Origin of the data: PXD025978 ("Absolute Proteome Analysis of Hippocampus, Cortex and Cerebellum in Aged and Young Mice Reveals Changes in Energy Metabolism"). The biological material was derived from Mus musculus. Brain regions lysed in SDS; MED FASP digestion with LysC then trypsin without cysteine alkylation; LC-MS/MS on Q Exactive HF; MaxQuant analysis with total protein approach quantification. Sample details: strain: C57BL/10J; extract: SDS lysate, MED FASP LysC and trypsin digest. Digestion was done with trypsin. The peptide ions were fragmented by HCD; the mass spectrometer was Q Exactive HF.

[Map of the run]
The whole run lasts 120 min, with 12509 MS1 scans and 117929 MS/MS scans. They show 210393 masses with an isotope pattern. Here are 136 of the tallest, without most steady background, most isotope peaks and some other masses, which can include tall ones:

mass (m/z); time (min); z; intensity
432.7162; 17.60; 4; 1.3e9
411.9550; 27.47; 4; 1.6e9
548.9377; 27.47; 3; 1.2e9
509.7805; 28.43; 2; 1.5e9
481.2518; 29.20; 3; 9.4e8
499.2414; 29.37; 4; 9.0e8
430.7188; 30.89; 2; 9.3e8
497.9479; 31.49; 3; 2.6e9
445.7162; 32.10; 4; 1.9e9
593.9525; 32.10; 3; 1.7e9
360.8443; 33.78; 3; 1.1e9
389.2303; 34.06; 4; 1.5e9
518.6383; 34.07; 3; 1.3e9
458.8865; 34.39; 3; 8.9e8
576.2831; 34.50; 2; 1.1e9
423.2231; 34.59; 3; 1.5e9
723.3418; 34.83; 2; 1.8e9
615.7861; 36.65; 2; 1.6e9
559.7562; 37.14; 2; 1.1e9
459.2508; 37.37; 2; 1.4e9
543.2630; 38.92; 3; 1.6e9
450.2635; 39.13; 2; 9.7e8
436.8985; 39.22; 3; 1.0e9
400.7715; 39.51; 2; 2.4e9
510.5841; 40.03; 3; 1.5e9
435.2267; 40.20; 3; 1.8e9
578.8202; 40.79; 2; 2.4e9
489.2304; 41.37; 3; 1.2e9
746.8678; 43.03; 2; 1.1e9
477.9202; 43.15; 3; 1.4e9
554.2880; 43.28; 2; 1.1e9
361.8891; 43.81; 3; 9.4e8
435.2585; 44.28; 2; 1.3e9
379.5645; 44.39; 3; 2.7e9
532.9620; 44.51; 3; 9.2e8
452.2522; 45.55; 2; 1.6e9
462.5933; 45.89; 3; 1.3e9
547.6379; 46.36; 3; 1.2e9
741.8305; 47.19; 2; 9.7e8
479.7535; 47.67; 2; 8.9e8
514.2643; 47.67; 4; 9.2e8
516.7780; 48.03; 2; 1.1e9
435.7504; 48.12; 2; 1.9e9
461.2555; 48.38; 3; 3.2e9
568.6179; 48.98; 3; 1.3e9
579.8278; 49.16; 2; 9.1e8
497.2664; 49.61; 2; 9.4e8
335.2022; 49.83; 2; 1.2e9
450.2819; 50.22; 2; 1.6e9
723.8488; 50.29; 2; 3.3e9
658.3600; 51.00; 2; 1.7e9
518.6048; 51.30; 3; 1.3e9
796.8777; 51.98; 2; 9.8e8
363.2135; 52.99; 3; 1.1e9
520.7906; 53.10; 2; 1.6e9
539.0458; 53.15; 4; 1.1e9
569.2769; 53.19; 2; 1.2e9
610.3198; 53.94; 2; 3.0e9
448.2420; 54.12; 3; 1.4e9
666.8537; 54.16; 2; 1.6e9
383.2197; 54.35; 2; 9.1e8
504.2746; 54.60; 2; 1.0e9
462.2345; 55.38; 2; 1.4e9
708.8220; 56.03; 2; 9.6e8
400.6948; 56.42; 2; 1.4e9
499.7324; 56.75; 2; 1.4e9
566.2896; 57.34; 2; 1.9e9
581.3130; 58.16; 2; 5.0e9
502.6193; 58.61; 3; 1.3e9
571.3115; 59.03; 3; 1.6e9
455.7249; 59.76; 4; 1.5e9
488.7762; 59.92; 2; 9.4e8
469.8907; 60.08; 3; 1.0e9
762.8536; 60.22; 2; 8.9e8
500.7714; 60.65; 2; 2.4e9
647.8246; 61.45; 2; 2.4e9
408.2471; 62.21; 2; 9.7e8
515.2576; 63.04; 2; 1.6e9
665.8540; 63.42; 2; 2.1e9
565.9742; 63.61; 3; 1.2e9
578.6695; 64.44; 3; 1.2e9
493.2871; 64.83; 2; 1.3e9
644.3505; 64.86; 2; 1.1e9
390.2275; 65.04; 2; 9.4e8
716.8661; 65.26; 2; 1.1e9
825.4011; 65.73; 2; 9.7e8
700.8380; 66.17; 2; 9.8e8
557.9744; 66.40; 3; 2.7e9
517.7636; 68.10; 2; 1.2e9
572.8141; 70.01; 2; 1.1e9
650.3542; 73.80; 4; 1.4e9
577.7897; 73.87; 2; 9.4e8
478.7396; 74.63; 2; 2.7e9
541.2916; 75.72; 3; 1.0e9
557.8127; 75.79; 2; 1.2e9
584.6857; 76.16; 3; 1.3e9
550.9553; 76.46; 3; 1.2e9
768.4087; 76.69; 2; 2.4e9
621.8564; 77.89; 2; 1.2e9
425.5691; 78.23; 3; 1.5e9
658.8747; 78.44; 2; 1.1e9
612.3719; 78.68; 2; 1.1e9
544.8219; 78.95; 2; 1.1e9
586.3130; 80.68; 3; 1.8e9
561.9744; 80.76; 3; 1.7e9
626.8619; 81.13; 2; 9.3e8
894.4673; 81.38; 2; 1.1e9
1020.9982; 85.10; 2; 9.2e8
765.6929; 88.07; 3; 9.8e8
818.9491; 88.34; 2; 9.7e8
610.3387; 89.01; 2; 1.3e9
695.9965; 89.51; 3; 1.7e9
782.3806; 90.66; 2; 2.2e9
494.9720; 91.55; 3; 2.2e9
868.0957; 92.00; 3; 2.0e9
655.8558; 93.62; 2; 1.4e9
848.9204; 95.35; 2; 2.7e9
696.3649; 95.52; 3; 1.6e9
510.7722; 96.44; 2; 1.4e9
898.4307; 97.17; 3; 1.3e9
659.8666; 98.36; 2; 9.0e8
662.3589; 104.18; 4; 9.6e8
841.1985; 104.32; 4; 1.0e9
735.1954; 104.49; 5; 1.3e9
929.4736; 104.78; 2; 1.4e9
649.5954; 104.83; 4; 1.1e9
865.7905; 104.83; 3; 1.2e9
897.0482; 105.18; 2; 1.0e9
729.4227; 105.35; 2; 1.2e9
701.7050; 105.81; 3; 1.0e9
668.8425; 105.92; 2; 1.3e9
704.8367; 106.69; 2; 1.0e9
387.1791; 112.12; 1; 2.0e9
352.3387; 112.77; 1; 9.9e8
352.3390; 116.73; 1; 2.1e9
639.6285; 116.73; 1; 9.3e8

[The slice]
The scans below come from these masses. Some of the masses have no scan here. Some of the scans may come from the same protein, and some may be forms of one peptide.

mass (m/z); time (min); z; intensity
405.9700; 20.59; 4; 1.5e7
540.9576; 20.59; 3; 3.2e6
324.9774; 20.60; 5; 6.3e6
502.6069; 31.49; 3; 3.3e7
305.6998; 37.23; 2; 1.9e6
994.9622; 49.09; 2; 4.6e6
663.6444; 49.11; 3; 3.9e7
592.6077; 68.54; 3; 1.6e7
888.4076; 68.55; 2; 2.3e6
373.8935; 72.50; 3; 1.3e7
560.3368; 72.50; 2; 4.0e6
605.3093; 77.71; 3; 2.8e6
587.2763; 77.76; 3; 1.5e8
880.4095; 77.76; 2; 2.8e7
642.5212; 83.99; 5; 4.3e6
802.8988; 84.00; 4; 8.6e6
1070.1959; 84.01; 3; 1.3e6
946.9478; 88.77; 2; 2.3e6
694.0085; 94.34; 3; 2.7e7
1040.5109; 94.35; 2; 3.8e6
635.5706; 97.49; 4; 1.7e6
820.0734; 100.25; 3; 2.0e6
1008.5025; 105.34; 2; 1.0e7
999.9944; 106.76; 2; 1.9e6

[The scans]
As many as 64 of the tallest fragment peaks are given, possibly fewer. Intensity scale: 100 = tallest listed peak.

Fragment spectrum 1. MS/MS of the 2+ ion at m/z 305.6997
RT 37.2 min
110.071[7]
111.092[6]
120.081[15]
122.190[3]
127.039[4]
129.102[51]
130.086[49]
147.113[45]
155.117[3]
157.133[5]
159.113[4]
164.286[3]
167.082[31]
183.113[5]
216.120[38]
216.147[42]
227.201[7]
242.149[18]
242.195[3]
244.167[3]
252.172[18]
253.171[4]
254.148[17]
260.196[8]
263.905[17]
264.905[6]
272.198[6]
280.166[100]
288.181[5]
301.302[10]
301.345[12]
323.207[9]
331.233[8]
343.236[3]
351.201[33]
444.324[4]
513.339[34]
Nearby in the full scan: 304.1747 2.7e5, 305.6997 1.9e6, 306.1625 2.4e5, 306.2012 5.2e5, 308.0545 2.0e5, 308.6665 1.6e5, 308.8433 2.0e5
Interpretation: no reliable match

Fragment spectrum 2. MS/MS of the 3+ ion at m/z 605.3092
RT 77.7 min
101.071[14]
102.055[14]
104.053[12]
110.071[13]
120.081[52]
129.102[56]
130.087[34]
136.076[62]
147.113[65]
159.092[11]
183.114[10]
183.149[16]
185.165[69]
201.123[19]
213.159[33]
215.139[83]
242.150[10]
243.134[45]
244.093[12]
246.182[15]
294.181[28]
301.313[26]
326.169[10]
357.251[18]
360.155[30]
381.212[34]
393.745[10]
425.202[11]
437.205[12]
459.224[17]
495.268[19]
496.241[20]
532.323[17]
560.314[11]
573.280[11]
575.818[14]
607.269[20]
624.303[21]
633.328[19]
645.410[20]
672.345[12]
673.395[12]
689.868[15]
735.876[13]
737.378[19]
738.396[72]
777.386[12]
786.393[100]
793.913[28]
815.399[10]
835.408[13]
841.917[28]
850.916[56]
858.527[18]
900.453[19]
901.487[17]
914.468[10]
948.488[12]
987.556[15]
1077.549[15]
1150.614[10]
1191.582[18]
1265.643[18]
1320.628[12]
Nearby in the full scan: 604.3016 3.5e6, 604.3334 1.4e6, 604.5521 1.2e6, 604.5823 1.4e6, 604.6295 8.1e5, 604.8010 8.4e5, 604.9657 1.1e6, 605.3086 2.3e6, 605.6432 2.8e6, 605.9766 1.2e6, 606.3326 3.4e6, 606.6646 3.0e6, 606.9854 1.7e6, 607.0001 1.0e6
Interpretation: IETWREVYLQDSFK
How sure: high
Other possibilities: -
Source protein: 5'-AMP-activated protein kinase subunit gamma-1 (Prkag1, O54950)
Fragment assignments:
- 147.113: y1
- 294.181: y2
- 381.212: y3
- 496.241: y4
- 624.303: y5
- 737.378: y6
- 900.453: y7
- 735.876: y11 2+
- 786.393: y12 2+
- 850.916: y13 2+
- 243.134: b2
- 815.399: b6
- 914.468: b7
- 1077.549: b8
- 129.102: y1-H2O
- 130.087: y1-NH3
- 607.269: y5-NH3
- 777.386: y12-H2O 2+
- 841.917: y13-H2O 2+
- 326.169: b3-H2O
- 215.139: a2
- 242.150: int. LQ
- 244.093: int. QD
- 573.280: int. ETWR
- 101.071: imm Q
- 102.055: imm E
- 120.081: imm F
- 136.076: imm Y
- 159.092: imm W

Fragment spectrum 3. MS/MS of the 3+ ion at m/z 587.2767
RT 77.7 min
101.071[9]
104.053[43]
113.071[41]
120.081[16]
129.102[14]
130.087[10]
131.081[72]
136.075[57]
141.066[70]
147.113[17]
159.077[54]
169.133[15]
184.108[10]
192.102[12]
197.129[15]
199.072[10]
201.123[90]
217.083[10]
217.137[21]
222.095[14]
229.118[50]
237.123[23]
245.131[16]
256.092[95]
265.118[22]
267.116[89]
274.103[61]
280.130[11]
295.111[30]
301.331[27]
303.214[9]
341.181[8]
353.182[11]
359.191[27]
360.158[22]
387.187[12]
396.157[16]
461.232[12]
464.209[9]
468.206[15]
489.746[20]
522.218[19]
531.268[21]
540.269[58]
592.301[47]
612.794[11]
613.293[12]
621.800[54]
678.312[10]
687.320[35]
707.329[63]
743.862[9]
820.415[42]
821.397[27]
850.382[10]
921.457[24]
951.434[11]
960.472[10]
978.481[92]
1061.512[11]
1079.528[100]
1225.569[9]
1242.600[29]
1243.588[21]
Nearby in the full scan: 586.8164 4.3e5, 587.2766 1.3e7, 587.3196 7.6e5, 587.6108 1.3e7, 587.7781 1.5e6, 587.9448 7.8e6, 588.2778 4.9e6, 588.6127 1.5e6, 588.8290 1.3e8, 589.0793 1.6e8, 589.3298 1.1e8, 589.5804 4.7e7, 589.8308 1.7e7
Interpretation: GTDIMYTGTLDCWRK
How sure: high
Other possibilities: -
Source protein: ADP/ATP translocase 2 (Slc25a5, P51881)
Fragment assignments:
- 147.113: y1
- 303.214: y2
- 592.301: y4
- 707.329: y5
- 820.415: y6
- 921.457: y7
- 461.232: y7 2+
- 978.481: y8
- 489.746: y8 2+
- 1079.528: y9
- 540.269: y9 2+
- 1242.600: y10
- 621.800: y10 2+
- 687.320: y11 2+
- 743.862: y12 2+
- 159.077: b2
- 274.103: b3
- 387.187: b4
- 129.102: y1-H2O
- 130.087: y1-NH3
- 960.472: y8-H2O
- 1061.512: y9-H2O
- 531.268: y9-H2O 2+
- 1225.569: y10-NH3
- 612.794: y10-H2O 2+
- 678.312: y11-H2O 2+
- 141.066: b2-H2O
- 256.092: b3-H2O
- 131.081: a2
- 359.191: a4
- 199.072: int. TD-H2O
- 201.123: int. DI-CO
- 217.083: int. TD
- 217.137: int. IM-CO
- 229.118: int. DI
- 237.123: int. YT-CO
- 245.131: int. IM
- 265.118: int. YT
- 267.116: int. MY-CO
- 295.111: int. MY
- 360.158: int. DIM
- 396.157: int. MYT
- 104.053: imm M
- 136.075: imm Y
- 613.293: y10-H2O 2+ isotope

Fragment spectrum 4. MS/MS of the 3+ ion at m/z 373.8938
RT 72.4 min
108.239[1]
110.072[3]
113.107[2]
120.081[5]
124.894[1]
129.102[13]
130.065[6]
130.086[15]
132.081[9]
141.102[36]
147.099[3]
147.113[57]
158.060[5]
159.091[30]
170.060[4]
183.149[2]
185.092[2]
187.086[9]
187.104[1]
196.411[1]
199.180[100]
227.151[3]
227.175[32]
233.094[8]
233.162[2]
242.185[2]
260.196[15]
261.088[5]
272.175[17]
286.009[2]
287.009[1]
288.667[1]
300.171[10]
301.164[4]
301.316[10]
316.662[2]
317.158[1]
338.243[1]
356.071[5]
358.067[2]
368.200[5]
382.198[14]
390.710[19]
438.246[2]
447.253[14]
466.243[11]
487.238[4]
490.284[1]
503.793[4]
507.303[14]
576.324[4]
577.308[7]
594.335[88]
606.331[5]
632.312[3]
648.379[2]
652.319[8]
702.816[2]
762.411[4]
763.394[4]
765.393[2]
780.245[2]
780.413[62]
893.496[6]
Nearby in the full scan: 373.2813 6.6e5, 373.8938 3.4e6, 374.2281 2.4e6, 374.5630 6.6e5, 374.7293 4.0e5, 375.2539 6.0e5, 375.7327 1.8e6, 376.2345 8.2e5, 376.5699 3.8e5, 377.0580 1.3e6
Interpretation: ILLWSGRFK
How sure: high
Other possibilities: -
Source protein: Protein FAM162A (Fam162a, Q9D6U8)
Fragment assignments:
- 147.113: y1
- 507.303: y4
- 594.335: y5
- 780.413: y6
- 390.710: y6 2+
- 893.496: y7
- 447.253: y7 2+
- 503.793: y8 2+
- 227.175: b2
- 129.102: y1-H2O
- 130.086: y1-NH3
- 576.324: y5-H2O
- 577.308: y5-NH3
- 288.667: y5-H2O 2+
- 763.394: y6-NH3
- 382.198: y6-NH3 2+
- 438.246: y7-H2O 2+
- 199.180: a2
- 272.175: int. LW-CO
- 300.171: int. LW
- 301.164: int. SGR
- 487.238: int. WSGR
- 120.081: imm F
- 159.091: imm W

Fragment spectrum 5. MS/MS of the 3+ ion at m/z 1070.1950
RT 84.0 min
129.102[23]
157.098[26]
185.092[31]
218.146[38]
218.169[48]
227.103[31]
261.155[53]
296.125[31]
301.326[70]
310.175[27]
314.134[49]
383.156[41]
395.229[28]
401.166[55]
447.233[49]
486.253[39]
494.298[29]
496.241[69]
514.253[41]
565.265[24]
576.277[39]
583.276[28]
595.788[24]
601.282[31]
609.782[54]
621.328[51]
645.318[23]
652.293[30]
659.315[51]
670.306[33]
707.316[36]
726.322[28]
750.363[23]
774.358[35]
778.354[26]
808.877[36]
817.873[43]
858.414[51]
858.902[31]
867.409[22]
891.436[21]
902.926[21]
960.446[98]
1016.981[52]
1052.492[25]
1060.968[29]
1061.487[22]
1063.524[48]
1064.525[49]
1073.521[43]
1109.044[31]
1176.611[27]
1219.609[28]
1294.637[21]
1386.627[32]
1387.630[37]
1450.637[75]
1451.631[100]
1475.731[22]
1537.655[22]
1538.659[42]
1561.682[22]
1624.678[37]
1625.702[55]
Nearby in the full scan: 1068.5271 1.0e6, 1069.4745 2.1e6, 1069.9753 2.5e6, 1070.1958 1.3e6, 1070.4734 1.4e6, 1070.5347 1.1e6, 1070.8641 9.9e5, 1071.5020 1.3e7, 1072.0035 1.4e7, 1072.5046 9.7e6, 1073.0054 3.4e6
Interpretation: VTQREHSNEHVTESVADLLALEEPVDYK
How sure: high
Other possibilities: -
Source protein: Sodium-dependent neutral amino acid transporter SLC6A17 (Slc6a17, Q8BJI1)
Fragment assignments:
- 310.175: y2
- 621.328: y5
- 750.363: y6
- 1063.524: y9
- 1176.611: y10
- 1064.525: y19 2+
- 609.782: b10 2+
- 659.315: b11 2+
- 774.358: b13 2+
- 817.873: b14 2+
- 867.409: b15 2+
- 902.926: b16 2+
- 960.446: b17 2+
- 1016.981: b18 2+
- 1073.521: b19 2+
- 1109.044: b20 2+
- 1294.637: b23 2+
- 129.102: y1-H2O
- 808.877: b14-H2O 2+
- 858.414: b15-H2O 2+
- 858.902: b15-NH3 2+

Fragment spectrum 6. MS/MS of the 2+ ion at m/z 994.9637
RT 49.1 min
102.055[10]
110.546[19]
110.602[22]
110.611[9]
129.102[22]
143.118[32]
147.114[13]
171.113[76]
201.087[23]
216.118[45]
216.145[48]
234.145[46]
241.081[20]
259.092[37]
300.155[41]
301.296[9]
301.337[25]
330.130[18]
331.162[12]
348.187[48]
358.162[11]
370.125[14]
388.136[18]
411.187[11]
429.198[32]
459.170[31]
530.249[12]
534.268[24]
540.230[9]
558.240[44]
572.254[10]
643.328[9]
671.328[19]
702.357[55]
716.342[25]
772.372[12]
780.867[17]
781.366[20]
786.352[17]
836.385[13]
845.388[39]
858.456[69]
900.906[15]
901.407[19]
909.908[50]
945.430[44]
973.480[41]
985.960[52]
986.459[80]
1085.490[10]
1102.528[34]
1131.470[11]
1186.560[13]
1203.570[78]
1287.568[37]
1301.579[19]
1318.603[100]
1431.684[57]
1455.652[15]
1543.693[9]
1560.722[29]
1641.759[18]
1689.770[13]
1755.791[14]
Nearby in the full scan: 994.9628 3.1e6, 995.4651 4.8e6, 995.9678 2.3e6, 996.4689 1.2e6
Interpretation: VAEEELDTEDRPAWNSK
How sure: high
Other possibilities: -
Source protein: Sodium-dependent neutral amino acid transporter SLC6A17 (Slc6a17, Q8BJI1)
Fragment assignments:
- 147.114: y1
- 234.145: y2
- 348.187: y3
- 534.268: y4
- 702.357: y6
- 858.456: y7
- 973.480: y8
- 1102.528: y9
- 1203.570: y10
- 1318.603: y11
- 1431.684: y12
- 716.342: y12 2+
- 1560.722: y13
- 780.867: y13 2+
- 1689.770: y14
- 845.388: y14 2+
- 909.908: y15 2+
- 945.430: y16 2+
- 171.113: b2
- 300.155: b3
- 429.198: b4
- 558.240: b5
- 671.328: b6
- 786.352: b7
- 1131.470: b10
- 1287.568: b11
- 1455.652: b13
- 1755.791: b15
- 129.102: y1-H2O
- 331.162: y3-NH3
- 1085.490: y9-NH3
- 1301.579: y11-NH3
- 1543.693: y13-NH3
- 836.385: y14-H2O 2+
- 900.906: y15-H2O 2+
- 411.187: b4-H2O
- 540.230: b5-H2O
- 143.118: a2
- 530.249: a5
- 643.328: a6
- 985.960: prec-H2O 2+
- 201.087: int. AE
- 241.081: int. EE-H2O
- 259.092: int. EE
- 330.130: int. AEE
- 358.162: int. ELD
- 370.125: int. EEE-H2O
- 388.136: int. EEE
- 459.170: int. AEEE
- 102.055: imm E
- 781.366: y13 2+ isotope
- 901.407: y15-H2O 2+ isotope
- 986.459: prec-H2O 2+ isotope

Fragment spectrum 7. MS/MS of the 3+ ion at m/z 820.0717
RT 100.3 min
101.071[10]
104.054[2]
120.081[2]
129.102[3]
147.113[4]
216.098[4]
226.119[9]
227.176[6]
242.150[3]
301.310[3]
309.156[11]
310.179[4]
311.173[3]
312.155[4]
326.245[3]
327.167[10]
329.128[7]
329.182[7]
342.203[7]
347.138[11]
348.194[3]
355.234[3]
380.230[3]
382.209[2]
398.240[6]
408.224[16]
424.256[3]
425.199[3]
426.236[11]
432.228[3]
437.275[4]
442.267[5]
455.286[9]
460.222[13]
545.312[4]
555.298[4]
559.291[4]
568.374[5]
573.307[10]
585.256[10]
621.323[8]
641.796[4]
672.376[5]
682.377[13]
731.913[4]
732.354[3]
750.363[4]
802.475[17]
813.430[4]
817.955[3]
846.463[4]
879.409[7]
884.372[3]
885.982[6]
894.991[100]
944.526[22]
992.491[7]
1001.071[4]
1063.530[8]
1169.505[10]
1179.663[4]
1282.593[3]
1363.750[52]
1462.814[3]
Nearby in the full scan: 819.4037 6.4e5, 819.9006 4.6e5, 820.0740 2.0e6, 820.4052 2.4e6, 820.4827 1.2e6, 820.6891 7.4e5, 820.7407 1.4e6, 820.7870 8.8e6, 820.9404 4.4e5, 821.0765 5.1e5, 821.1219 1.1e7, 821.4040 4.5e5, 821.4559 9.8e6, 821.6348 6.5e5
Relative to scan 5, the neutral mass is about 750.37 Da lighter. Shared peaks include scan 5's y2, y5, y6 and y9. Moved by the same mass, divided by the ion's charge: scan 5's b17 2+ to 585.256 (b11 2+ here), b18 2+ to 641.796 (b12 2+ here).
Interpretation: SNEHVTESVADLLALEEPVDYK
How sure: fairly high
Other possibilities: -
Source protein: Sodium-dependent neutral amino acid transporter SLC6A17 (Slc6a17, Q8BJI1)
Fragment assignments:
- 147.113: y1
- 310.179: y2
- 425.199: y3
- 621.323: y5
- 750.363: y6
- 879.409: y7
- 992.491: y8
- 1063.530: y9
- 884.372: b8
- 1169.505: b11
- 585.256: b11 2+
- 1282.593: b12
- 641.796: b12 2+
- 129.102: y1-H2O
- 732.354: y6-H2O

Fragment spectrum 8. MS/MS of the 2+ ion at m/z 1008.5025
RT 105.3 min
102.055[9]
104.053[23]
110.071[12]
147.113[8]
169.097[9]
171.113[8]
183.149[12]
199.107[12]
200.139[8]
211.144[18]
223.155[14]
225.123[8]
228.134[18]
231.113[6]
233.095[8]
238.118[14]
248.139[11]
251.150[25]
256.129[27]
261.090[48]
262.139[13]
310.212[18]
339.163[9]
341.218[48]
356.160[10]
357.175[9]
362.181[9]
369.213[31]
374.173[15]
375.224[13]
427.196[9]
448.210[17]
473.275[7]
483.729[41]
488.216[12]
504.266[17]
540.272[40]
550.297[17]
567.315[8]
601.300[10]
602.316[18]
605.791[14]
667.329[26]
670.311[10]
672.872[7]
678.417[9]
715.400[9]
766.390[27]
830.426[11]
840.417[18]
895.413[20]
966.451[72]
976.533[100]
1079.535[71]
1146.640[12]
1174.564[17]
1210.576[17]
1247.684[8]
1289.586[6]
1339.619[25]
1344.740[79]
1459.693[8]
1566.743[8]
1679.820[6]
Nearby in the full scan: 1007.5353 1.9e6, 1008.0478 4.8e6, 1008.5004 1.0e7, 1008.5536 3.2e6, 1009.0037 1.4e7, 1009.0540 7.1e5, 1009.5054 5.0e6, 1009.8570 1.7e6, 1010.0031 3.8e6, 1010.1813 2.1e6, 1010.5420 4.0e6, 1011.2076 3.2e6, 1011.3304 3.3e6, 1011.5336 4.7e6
Interpretation: QFPALGLDPCLLEDELDK
How sure: fairly high
Other possibilities: -
Source protein: Sodium-dependent neutral amino acid transporter SLC6A17 (Slc6a17, Q8BJI1)
Fragment assignments:
- 147.113: y1
- 262.139: y2
- 375.224: y3
- 504.266: y4
- 1174.564: y10
- 1289.586: y11
- 1459.693: y13
- 356.160: b3-NH3
- 427.196: b4-NH3
- 248.139: a2
- 102.055: imm E

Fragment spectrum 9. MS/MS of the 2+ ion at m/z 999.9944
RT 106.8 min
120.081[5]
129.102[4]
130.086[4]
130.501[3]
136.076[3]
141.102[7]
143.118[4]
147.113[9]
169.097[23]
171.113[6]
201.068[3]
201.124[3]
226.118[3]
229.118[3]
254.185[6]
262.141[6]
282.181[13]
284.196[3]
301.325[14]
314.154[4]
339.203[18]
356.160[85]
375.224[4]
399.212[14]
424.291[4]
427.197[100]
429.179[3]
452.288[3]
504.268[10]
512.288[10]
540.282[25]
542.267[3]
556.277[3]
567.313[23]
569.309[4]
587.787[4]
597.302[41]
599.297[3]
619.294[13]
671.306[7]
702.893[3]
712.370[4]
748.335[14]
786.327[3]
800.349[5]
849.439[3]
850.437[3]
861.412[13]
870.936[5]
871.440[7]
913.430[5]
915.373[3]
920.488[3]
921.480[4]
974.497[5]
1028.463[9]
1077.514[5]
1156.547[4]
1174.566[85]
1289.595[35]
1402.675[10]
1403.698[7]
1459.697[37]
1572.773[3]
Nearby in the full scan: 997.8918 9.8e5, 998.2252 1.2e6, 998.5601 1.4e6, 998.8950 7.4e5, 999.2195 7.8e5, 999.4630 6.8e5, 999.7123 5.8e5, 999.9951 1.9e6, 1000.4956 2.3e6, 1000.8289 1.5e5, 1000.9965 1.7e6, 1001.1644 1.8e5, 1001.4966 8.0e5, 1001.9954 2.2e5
Against scan 8, this peptide measures about 17.02 Da lighter. The peaks in common include scan 8's y1, y2, y3, y4, y10, y11 and y13.
Interpretation: (-17.03)-QFPALGLDPCLLEDELDK
How sure: high
Other possibilities: -
Source protein: Sodium-dependent neutral amino acid transporter SLC6A17 (Slc6a17, Q8BJI1)
Fragment assignments:
- 147.113: y1
- 262.141: y2
- 375.224: y3
- 504.268: y4
- 619.294: y5
- 748.335: y6
- 861.412: y7
- 974.497: y8
- 1077.514: y9
- 1174.566: y10
- 587.787: y10 2+
- 1289.595: y11
- 1402.675: y12
- 1459.697: y13
- 1572.773: y14
- 870.936: y16 2+
- 356.160: b3
- 427.197: b4
- 540.282: b5
- 597.302: b6
- 129.102: y1-H2O
- 130.086: y1-NH3
- 1156.547: y10-H2O
- 512.288: a5
- 569.309: a6
- 141.102: int. PA-CO
- 143.118: int. LG-CO
- 169.097: int. PA
- 171.113: int. LG
- 201.068: int. PC
- 201.124: int. LD-CO
- 229.118: int. LD
- 282.181: int. PAL
- 284.196: int. LGL
- 314.154: int. PCL
- 339.203: int. PALG
- 429.179: int. LDPC
- 452.288: int. PALGL
- 556.277: int. PCLLE
- 567.313: int. PALGLD
- 671.306: int. PCLLED
- 120.081: imm F
- 871.440: y16 2+ isotope

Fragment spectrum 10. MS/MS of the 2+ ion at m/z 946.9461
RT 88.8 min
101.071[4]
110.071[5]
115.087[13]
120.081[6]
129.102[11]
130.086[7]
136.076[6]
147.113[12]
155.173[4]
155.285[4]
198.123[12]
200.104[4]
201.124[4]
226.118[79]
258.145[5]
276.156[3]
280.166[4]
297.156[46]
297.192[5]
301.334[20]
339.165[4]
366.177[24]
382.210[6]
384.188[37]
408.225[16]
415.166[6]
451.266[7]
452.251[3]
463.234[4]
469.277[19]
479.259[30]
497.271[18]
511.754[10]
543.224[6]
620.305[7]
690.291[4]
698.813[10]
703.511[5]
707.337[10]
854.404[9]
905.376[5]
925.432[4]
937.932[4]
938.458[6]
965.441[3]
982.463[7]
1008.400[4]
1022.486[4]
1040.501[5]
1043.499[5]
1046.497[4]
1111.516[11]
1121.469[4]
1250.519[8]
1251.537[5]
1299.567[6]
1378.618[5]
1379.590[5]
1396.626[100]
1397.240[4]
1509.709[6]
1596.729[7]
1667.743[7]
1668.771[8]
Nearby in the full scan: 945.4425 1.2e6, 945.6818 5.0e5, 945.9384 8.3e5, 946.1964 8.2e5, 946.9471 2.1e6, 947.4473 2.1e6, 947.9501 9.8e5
Interpretation: PQASLPGMEQFSGACLEK
How sure: high
Other possibilities: -
Source protein: Actin cross-linking family 7 (Macf1, B1ARU4)
Fragment assignments:
- 147.113: y1
- 276.156: y2
- 620.305: y6
- 707.337: y7
- 854.404: y8
- 982.463: y9
- 1111.516: y10
- 1299.567: y12
- 1396.626: y13
- 698.813: y13 2+
- 1509.709: y14
- 1596.729: y15
- 226.118: b2
- 297.156: b3
- 384.188: b4
- 497.271: b5
- 129.102: y1-H2O
- 130.086: y1-NH3
- 258.145: y2-H2O
- 965.441: y9-NH3
- 1378.618: y13-H2O
- 1379.590: y13-NH3
- 690.291: y13-NH3 2+
- 366.177: b4-H2O
- 479.259: b5-H2O
- 198.123: a2
- 469.277: a5
- 937.932: prec-H2O 2+
- 200.104: int. QA
- 201.124: int. SL
- 415.166: int. PGME
- 543.224: int. PGMEQ
- 101.071: imm Q
- 120.081: imm F

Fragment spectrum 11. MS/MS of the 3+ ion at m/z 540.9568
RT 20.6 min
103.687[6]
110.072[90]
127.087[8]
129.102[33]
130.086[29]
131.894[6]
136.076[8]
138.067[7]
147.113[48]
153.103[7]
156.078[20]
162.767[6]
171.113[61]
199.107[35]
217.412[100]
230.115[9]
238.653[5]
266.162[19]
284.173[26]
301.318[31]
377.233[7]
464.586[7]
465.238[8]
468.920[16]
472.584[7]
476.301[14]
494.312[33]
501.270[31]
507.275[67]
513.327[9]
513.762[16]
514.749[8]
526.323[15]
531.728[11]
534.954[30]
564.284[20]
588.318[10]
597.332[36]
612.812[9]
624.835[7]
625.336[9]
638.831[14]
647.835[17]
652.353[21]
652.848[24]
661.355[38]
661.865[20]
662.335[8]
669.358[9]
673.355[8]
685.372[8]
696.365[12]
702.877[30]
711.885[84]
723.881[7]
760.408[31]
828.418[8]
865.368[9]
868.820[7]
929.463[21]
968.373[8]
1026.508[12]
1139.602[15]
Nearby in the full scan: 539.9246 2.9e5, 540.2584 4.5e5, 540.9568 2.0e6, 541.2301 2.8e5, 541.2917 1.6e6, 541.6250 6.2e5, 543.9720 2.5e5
Interpretation: TPTQSYRHGVPLHK
How sure: high
Other possibilities: -
Source protein: Protein FAM162A (Fam162a, Q9D6U8)
Fragment assignments:
- 147.113: y1
- 284.173: y2
- 494.312: y4
- 597.332: y10 2+
- 661.355: y11 2+
- 711.885: y12 2+
- 760.408: y13 2+
- 507.275: y13 3+
- 199.107: b2
- 514.749: b9 2+
- 564.284: b10 2+
- 612.812: b11 2+
- 669.358: b12 2+
- 129.102: y1-H2O
- 130.086: y1-NH3
- 266.162: y2-H2O
- 476.301: y4-H2O
- 588.318: y10-H2O 2+
- 652.353: y11-H2O 2+
- 652.848: y11-NH3 2+
- 702.877: y12-H2O 2+
- 171.113: a2
- 534.954: prec-H2O 3+
- 230.115: int. TQ
- 110.072: imm H
- 136.076: imm Y

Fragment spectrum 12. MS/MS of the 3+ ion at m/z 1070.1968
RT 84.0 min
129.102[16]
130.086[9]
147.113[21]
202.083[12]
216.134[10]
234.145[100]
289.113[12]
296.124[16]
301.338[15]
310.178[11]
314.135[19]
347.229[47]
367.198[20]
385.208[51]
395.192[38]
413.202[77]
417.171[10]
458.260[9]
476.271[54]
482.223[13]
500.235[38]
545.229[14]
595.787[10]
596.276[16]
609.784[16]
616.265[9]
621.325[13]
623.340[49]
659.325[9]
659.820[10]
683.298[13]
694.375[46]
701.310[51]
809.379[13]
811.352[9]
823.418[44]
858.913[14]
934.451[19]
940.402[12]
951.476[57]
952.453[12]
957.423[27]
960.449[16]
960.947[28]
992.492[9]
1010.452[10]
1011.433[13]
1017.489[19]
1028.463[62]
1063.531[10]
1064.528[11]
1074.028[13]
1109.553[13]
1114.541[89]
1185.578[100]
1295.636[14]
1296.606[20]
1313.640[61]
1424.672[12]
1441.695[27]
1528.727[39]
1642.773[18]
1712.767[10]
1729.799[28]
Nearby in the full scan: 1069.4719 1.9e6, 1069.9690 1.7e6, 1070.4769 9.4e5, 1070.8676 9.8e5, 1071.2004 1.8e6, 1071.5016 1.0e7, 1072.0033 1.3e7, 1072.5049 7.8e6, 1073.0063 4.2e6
Same precursor as scan 5 and at about the same time. Recurring here: that scan's b10 2+, b11 2+, b17 2+, y2, y5 and y9.
Interpretation: VTQREHSNEHVTESVADLLALEEPVDYK
How sure: fairly high
Other possibilities: -
Source protein: Sodium-dependent neutral amino acid transporter SLC6A17 (Slc6a17, Q8BJI1)
Fragment assignments:
- 147.113: y1
- 310.178: y2
- 621.325: y5
- 992.492: y8
- 1063.531: y9
- 952.453: b8
- 609.784: b10 2+
- 659.325: b11 2+
- 960.449: b17 2+
- 129.102: y1-H2O
- 130.086: y1-NH3
- 934.451: b8-H2O
- 809.379: b14-NH3 2+
- 858.913: b15-NH3 2+
- 1441.695: b26-NH3 2+
- 659.820: b11 2+ isotope
- 960.947: b17 2+ isotope
- 1064.528: y9 isotope

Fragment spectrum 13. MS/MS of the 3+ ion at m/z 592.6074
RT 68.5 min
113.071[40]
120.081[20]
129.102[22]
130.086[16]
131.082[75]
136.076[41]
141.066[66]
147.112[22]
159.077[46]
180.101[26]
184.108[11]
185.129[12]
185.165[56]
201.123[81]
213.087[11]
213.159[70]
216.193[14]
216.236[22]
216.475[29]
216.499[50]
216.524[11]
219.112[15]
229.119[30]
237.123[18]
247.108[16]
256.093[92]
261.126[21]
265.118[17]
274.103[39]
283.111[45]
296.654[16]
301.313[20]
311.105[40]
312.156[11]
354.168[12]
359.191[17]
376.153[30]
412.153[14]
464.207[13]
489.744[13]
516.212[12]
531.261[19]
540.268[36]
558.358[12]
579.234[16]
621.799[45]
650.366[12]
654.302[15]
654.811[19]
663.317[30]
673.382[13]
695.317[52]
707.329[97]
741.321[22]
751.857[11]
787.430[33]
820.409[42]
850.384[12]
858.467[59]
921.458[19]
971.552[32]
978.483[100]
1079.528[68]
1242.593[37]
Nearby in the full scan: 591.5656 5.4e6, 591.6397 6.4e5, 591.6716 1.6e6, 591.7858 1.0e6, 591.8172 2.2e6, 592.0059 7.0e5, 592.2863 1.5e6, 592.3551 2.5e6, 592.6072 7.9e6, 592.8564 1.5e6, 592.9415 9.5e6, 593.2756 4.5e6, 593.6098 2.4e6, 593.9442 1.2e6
Against scan 3, this peptide measures about 15.99 Da heavier. Shared peaks include that scan's y6, y7, y8, y8 2+, y9, y9 2+, y10 and y10 2+. Shifted by that mass, divided by the ion's charge: scan 3's y11 2+ to 695.317, y12 2+ to 751.857.
Interpretation: GTDIM(+15.99)YTGTLDCWRK
How sure: high
Other possibilities: -
Source protein: ADP/ATP translocase 2 (Slc25a5, P51881)
Fragment assignments:
- 147.112: y1
- 296.654: y4 2+
- 707.329: y5
- 354.168: y5 2+
- 820.409: y6
- 921.458: y7
- 978.483: y8
- 489.744: y8 2+
- 1079.528: y9
- 540.268: y9 2+
- 1242.593: y10
- 621.799: y10 2+
- 695.317: y11 2+
- 751.857: y12 2+
- 159.077: b2
- 274.103: b3
- 129.102: y1-H2O
- 130.086: y1-NH3
- 531.261: y9-H2O 2+
- 663.317: y11-CH4SO 2+
- 141.066: b2-H2O
- 256.093: b3-H2O
- 516.212: b5-H2O
- 131.082: a2
- 201.123: int. DI-CO
- 229.119: int. DI
- 237.123: int. YT-CO
- 247.108: int. YT-H2O
- 261.126: int. IM(+15.99)
- 265.118: int. YT
- 283.111: int. M(+15.99)Y-CO
- 311.105: int. M(+15.99)Y
- 376.153: int. DIM(+15.99)
- 412.153: int. M(+15.99)YT
- 136.076: imm Y

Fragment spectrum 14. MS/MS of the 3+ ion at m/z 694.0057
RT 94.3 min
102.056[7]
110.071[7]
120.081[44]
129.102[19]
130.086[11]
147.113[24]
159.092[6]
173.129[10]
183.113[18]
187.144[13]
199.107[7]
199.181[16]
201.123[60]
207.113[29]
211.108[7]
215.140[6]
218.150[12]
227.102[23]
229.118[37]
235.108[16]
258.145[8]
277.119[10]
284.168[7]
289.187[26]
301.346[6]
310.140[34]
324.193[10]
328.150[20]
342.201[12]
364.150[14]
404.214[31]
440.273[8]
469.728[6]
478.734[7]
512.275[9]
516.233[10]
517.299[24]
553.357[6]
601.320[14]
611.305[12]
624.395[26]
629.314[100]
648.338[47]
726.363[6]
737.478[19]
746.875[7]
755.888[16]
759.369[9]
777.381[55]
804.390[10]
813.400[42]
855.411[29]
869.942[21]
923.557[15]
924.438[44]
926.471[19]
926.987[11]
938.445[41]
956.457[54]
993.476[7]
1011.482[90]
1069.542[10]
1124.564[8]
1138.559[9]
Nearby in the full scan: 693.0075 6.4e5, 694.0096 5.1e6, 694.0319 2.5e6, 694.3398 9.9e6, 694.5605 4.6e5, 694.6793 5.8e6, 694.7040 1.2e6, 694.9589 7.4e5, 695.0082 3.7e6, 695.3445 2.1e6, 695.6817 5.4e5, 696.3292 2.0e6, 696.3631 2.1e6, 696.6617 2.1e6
Interpretation: KEEEIPETISFEMLDAAK
How sure: fairly high
Other possibilities: -
Source protein: Protein FAM162A (Fam162a, Q9D6U8)
Fragment assignments:
- 147.113: y1
- 218.150: y2
- 289.187: y3
- 404.214: y4
- 517.299: y5
- 648.338: y6
- 777.381: y7
- 1011.482: y9
- 1124.564: y10
- 258.145: b2
- 516.233: b4
- 629.314: b5
- 726.363: b6
- 855.411: b7
- 956.457: b8
- 478.734: b8 2+
- 1069.542: b9
- 129.102: y1-H2O
- 130.086: y1-NH3
- 201.123: y2-NH3
- 759.369: y7-H2O
- 993.476: y9-H2O
- 611.305: b5-H2O
- 938.445: b8-H2O
- 469.728: b8-H2O 2+
- 1138.559: b10-H2O
- 601.320: a5
- 187.144: int. TI-CO
- 199.107: int. PE-CO
- 207.113: int. SF-CO
- 215.140: int. TI
- 227.102: int. PE
- 235.108: int. SF
- 277.119: int. FE
- 310.140: int. PET-H2O
- 328.150: int. PET
- 364.150: int. SFE
- 102.056: imm E
- 120.081: imm F
Probably mixed in: EVLLDEDDDLWIALRHK (3+, m/z 694.03): b2 229.118, b3 342.201, y3 440.273, y4 553.357, y5 624.395, y6 737.478, y7 923.557

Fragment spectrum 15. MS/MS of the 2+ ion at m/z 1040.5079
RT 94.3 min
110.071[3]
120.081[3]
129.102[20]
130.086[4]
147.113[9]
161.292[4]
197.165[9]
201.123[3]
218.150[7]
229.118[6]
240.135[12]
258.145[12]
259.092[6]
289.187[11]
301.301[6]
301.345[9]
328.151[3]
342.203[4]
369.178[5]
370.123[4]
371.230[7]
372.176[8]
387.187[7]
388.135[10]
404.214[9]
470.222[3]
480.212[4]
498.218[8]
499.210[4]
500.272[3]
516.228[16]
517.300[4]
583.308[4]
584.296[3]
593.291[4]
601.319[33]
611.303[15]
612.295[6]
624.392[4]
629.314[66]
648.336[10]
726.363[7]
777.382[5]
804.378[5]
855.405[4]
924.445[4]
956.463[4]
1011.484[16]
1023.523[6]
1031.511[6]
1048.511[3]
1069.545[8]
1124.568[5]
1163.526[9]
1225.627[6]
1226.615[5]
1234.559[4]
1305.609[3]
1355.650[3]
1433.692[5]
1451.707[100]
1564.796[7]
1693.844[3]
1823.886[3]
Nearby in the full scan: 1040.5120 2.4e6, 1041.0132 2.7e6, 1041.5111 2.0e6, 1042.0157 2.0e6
Same neutral mass as scan 14, in a different charge state and at about the same time. The peaks in common include scan 14's y2, y3, y4, y5, y6, y7, y9 and y10.
Interpretation: KEEEIPETISFEMLDAAK
How sure: high
Other possibilities: -
Source protein: Protein FAM162A (Fam162a, Q9D6U8)
Fragment assignments:
- 147.113: y1
- 218.150: y2
- 289.187: y3
- 404.214: y4
- 517.300: y5
- 648.336: y6
- 777.382: y7
- 924.445: y8
- 1011.484: y9
- 1124.568: y10
- 1225.627: y11
- 1451.707: y13
- 1564.796: y14
- 1693.844: y15
- 258.145: b2
- 387.187: b3
- 516.228: b4
- 629.314: b5
- 726.363: b6
- 855.405: b7
- 956.463: b8
- 1069.545: b9
- 129.102: y1-H2O
- 130.086: y1-NH3
- 201.123: y2-NH3
- 500.272: y5-NH3
- 1433.692: y13-H2O
- 240.135: b2-H2O
- 369.178: b3-H2O
- 498.218: b4-H2O
- 499.210: b4-NH3
- 611.303: b5-H2O
- 612.295: b5-NH3
- 601.319: a5
- 1031.511: prec-H2O 2+
- 229.118: int. LD
- 259.092: int. EE
- 328.151: int. PET
- 370.123: int. EEE-H2O
- 372.176: int. EEI
- 388.135: int. EEE
- 120.081: imm F

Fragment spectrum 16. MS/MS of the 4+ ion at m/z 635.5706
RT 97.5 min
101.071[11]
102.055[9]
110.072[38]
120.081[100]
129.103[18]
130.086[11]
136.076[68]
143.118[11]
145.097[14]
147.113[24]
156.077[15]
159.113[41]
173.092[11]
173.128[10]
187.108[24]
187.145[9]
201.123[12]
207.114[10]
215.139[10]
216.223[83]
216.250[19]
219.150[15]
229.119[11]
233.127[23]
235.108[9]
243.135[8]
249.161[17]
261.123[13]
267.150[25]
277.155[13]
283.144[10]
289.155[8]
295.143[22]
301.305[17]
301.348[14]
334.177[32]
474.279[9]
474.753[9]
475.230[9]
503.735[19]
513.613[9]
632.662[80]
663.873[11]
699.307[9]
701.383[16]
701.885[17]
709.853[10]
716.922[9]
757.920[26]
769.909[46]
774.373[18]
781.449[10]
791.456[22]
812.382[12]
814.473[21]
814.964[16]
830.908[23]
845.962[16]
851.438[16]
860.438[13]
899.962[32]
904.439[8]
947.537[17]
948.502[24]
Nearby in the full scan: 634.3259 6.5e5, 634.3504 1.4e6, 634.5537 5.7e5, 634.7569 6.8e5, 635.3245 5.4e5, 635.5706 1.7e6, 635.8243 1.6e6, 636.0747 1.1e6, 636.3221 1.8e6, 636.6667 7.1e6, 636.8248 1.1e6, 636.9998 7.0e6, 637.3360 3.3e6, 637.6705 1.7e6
Interpretation: SVFFYPPYPDEIHGVFAVRNGK
How sure: fairly high
Other possibilities: -
Source protein: Arylsulfatase A (Arsa, P50428)
Fragment assignments:
- 147.113: y1
- 474.279: y4
- 791.456: y7
- 947.537: y9
- 663.873: y12 2+
- 769.909: y14 2+
- 513.613: y14 3+
- 851.438: y15 2+
- 899.962: y16 2+
- 948.502: y17 2+
- 632.662: y17 3+
- 187.108: b2
- 334.177: b3
- 129.103: y1-H2O
- 130.086: y1-NH3
- 159.113: a2
- 215.139: int. EI-CO
- 233.127: int. YP-CO
- 243.135: int. EI
- 261.123: int. YP
- 267.150: int. FF-CO
- 295.143: int. FF
- 102.055: imm E
- 110.072: imm H
- 120.081: imm F
- 136.076: imm Y

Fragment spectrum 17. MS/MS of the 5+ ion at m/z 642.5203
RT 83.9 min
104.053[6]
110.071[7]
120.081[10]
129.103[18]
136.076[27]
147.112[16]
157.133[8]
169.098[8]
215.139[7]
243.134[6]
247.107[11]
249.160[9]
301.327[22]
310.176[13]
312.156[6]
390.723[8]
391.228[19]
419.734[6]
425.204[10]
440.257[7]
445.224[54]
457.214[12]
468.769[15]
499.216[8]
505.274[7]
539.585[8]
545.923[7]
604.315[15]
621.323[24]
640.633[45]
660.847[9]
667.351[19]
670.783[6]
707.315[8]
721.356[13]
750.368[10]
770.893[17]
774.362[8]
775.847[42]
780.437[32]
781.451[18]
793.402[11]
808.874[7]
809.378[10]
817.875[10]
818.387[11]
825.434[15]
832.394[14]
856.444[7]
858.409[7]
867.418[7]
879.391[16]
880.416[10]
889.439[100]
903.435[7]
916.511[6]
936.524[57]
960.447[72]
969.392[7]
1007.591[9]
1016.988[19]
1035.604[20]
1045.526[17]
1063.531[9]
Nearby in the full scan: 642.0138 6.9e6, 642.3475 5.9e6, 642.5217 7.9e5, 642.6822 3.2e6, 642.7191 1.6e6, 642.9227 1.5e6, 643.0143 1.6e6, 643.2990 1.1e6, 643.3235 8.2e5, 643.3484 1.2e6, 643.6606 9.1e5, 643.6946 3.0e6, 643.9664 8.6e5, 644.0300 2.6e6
The same neutral mass as scan 5, at another charge and at about the same time. Shared peaks include that scan's b14 2+, b15 2+, b17 2+, b18 2+, y2, y5, y6 and y9.
Interpretation: VTQREHSNEHVTESVADLLALEEPVDYK
How sure: fairly high
Other possibilities: -
Source protein: Sodium-dependent neutral amino acid transporter SLC6A17 (Slc6a17, Q8BJI1)
Fragment assignments:
- 147.112: y1
- 310.176: y2
- 425.204: y3
- 621.323: y5
- 750.368: y6
- 1063.531: y9
- 774.362: b13 2+
- 817.875: b14 2+
- 867.418: b15 2+
- 960.447: b17 2+
- 640.633: b17 3+
- 1016.988: b18 2+
- 129.103: y1-H2O
- 1045.526: y9-H2O
- 312.156: b3-NH3
- 808.874: b14-H2O 2+
- 858.409: b15-H2O 2+
- 110.071: imm H
- 136.076: imm Y
- 809.378: b14-H2O 2+ isotope

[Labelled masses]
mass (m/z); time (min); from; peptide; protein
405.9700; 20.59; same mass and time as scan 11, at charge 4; TPTQSYRHGVPLHK; Fam162a
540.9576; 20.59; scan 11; TPTQSYRHGVPLHK; Fam162a
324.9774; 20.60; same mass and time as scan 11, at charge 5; TPTQSYRHGVPLHK; Fam162a
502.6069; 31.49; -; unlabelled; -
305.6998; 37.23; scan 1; unlabelled; -
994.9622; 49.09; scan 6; VAEEELDTEDRPAWNSK; Slc6a17
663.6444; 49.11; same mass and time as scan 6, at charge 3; VAEEELDTEDRPAWNSK; Slc6a17
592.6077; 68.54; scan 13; GTDIM(+15.99)YTGTLDCWRK; Slc25a5
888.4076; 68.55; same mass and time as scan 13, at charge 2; GTDIM(+15.99)YTGTLDCWRK; Slc25a5
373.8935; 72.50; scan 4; ILLWSGRFK; Fam162a
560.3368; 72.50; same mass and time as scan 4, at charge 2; ILLWSGRFK; Fam162a
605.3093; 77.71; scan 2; IETWREVYLQDSFK; Prkag1
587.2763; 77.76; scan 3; GTDIMYTGTLDCWRK; Slc25a5
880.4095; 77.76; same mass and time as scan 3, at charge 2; GTDIMYTGTLDCWRK; Slc25a5
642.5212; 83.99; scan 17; VTQREHSNEHVTESVADLLALEEPVDYK; Slc6a17
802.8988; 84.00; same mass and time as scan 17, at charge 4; VTQREHSNEHVTESVADLLALEEPVDYK; Slc6a17
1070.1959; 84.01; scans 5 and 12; VTQREHSNEHVTESVADLLALEEPVDYK; Slc6a17
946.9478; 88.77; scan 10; PQASLPGMEQFSGACLEK; Macf1
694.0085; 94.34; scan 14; KEEEIPETISFEMLDAAK; Fam162a
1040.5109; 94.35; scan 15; KEEEIPETISFEMLDAAK; Fam162a
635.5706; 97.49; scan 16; SVFFYPPYPDEIHGVFAVRNGK; Arsa
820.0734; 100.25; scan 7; SNEHVTESVADLLALEEPVDYK; Slc6a17
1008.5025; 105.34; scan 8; QFPALGLDPCLLEDELDK; Slc6a17
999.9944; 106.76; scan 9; (-17.03)-QFPALGLDPCLLEDELDK; Slc6a17

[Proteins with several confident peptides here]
- Scans 4, 11, 14 and 15: 3 peptides of Protein FAM162A (Fam162a, Q9D6U8). These scans cover residues 50-63 and 71-97 of its 155 residues.
- Scans 5, 6, 7, 8, 9, 12 and 17: 4 peptides of Sodium-dependent neutral amino acid transporter SLC6A17 (Slc6a17, Q8BJI1). These scans cover residues 7-34, 50-66 and 416-433 of its 727 residues.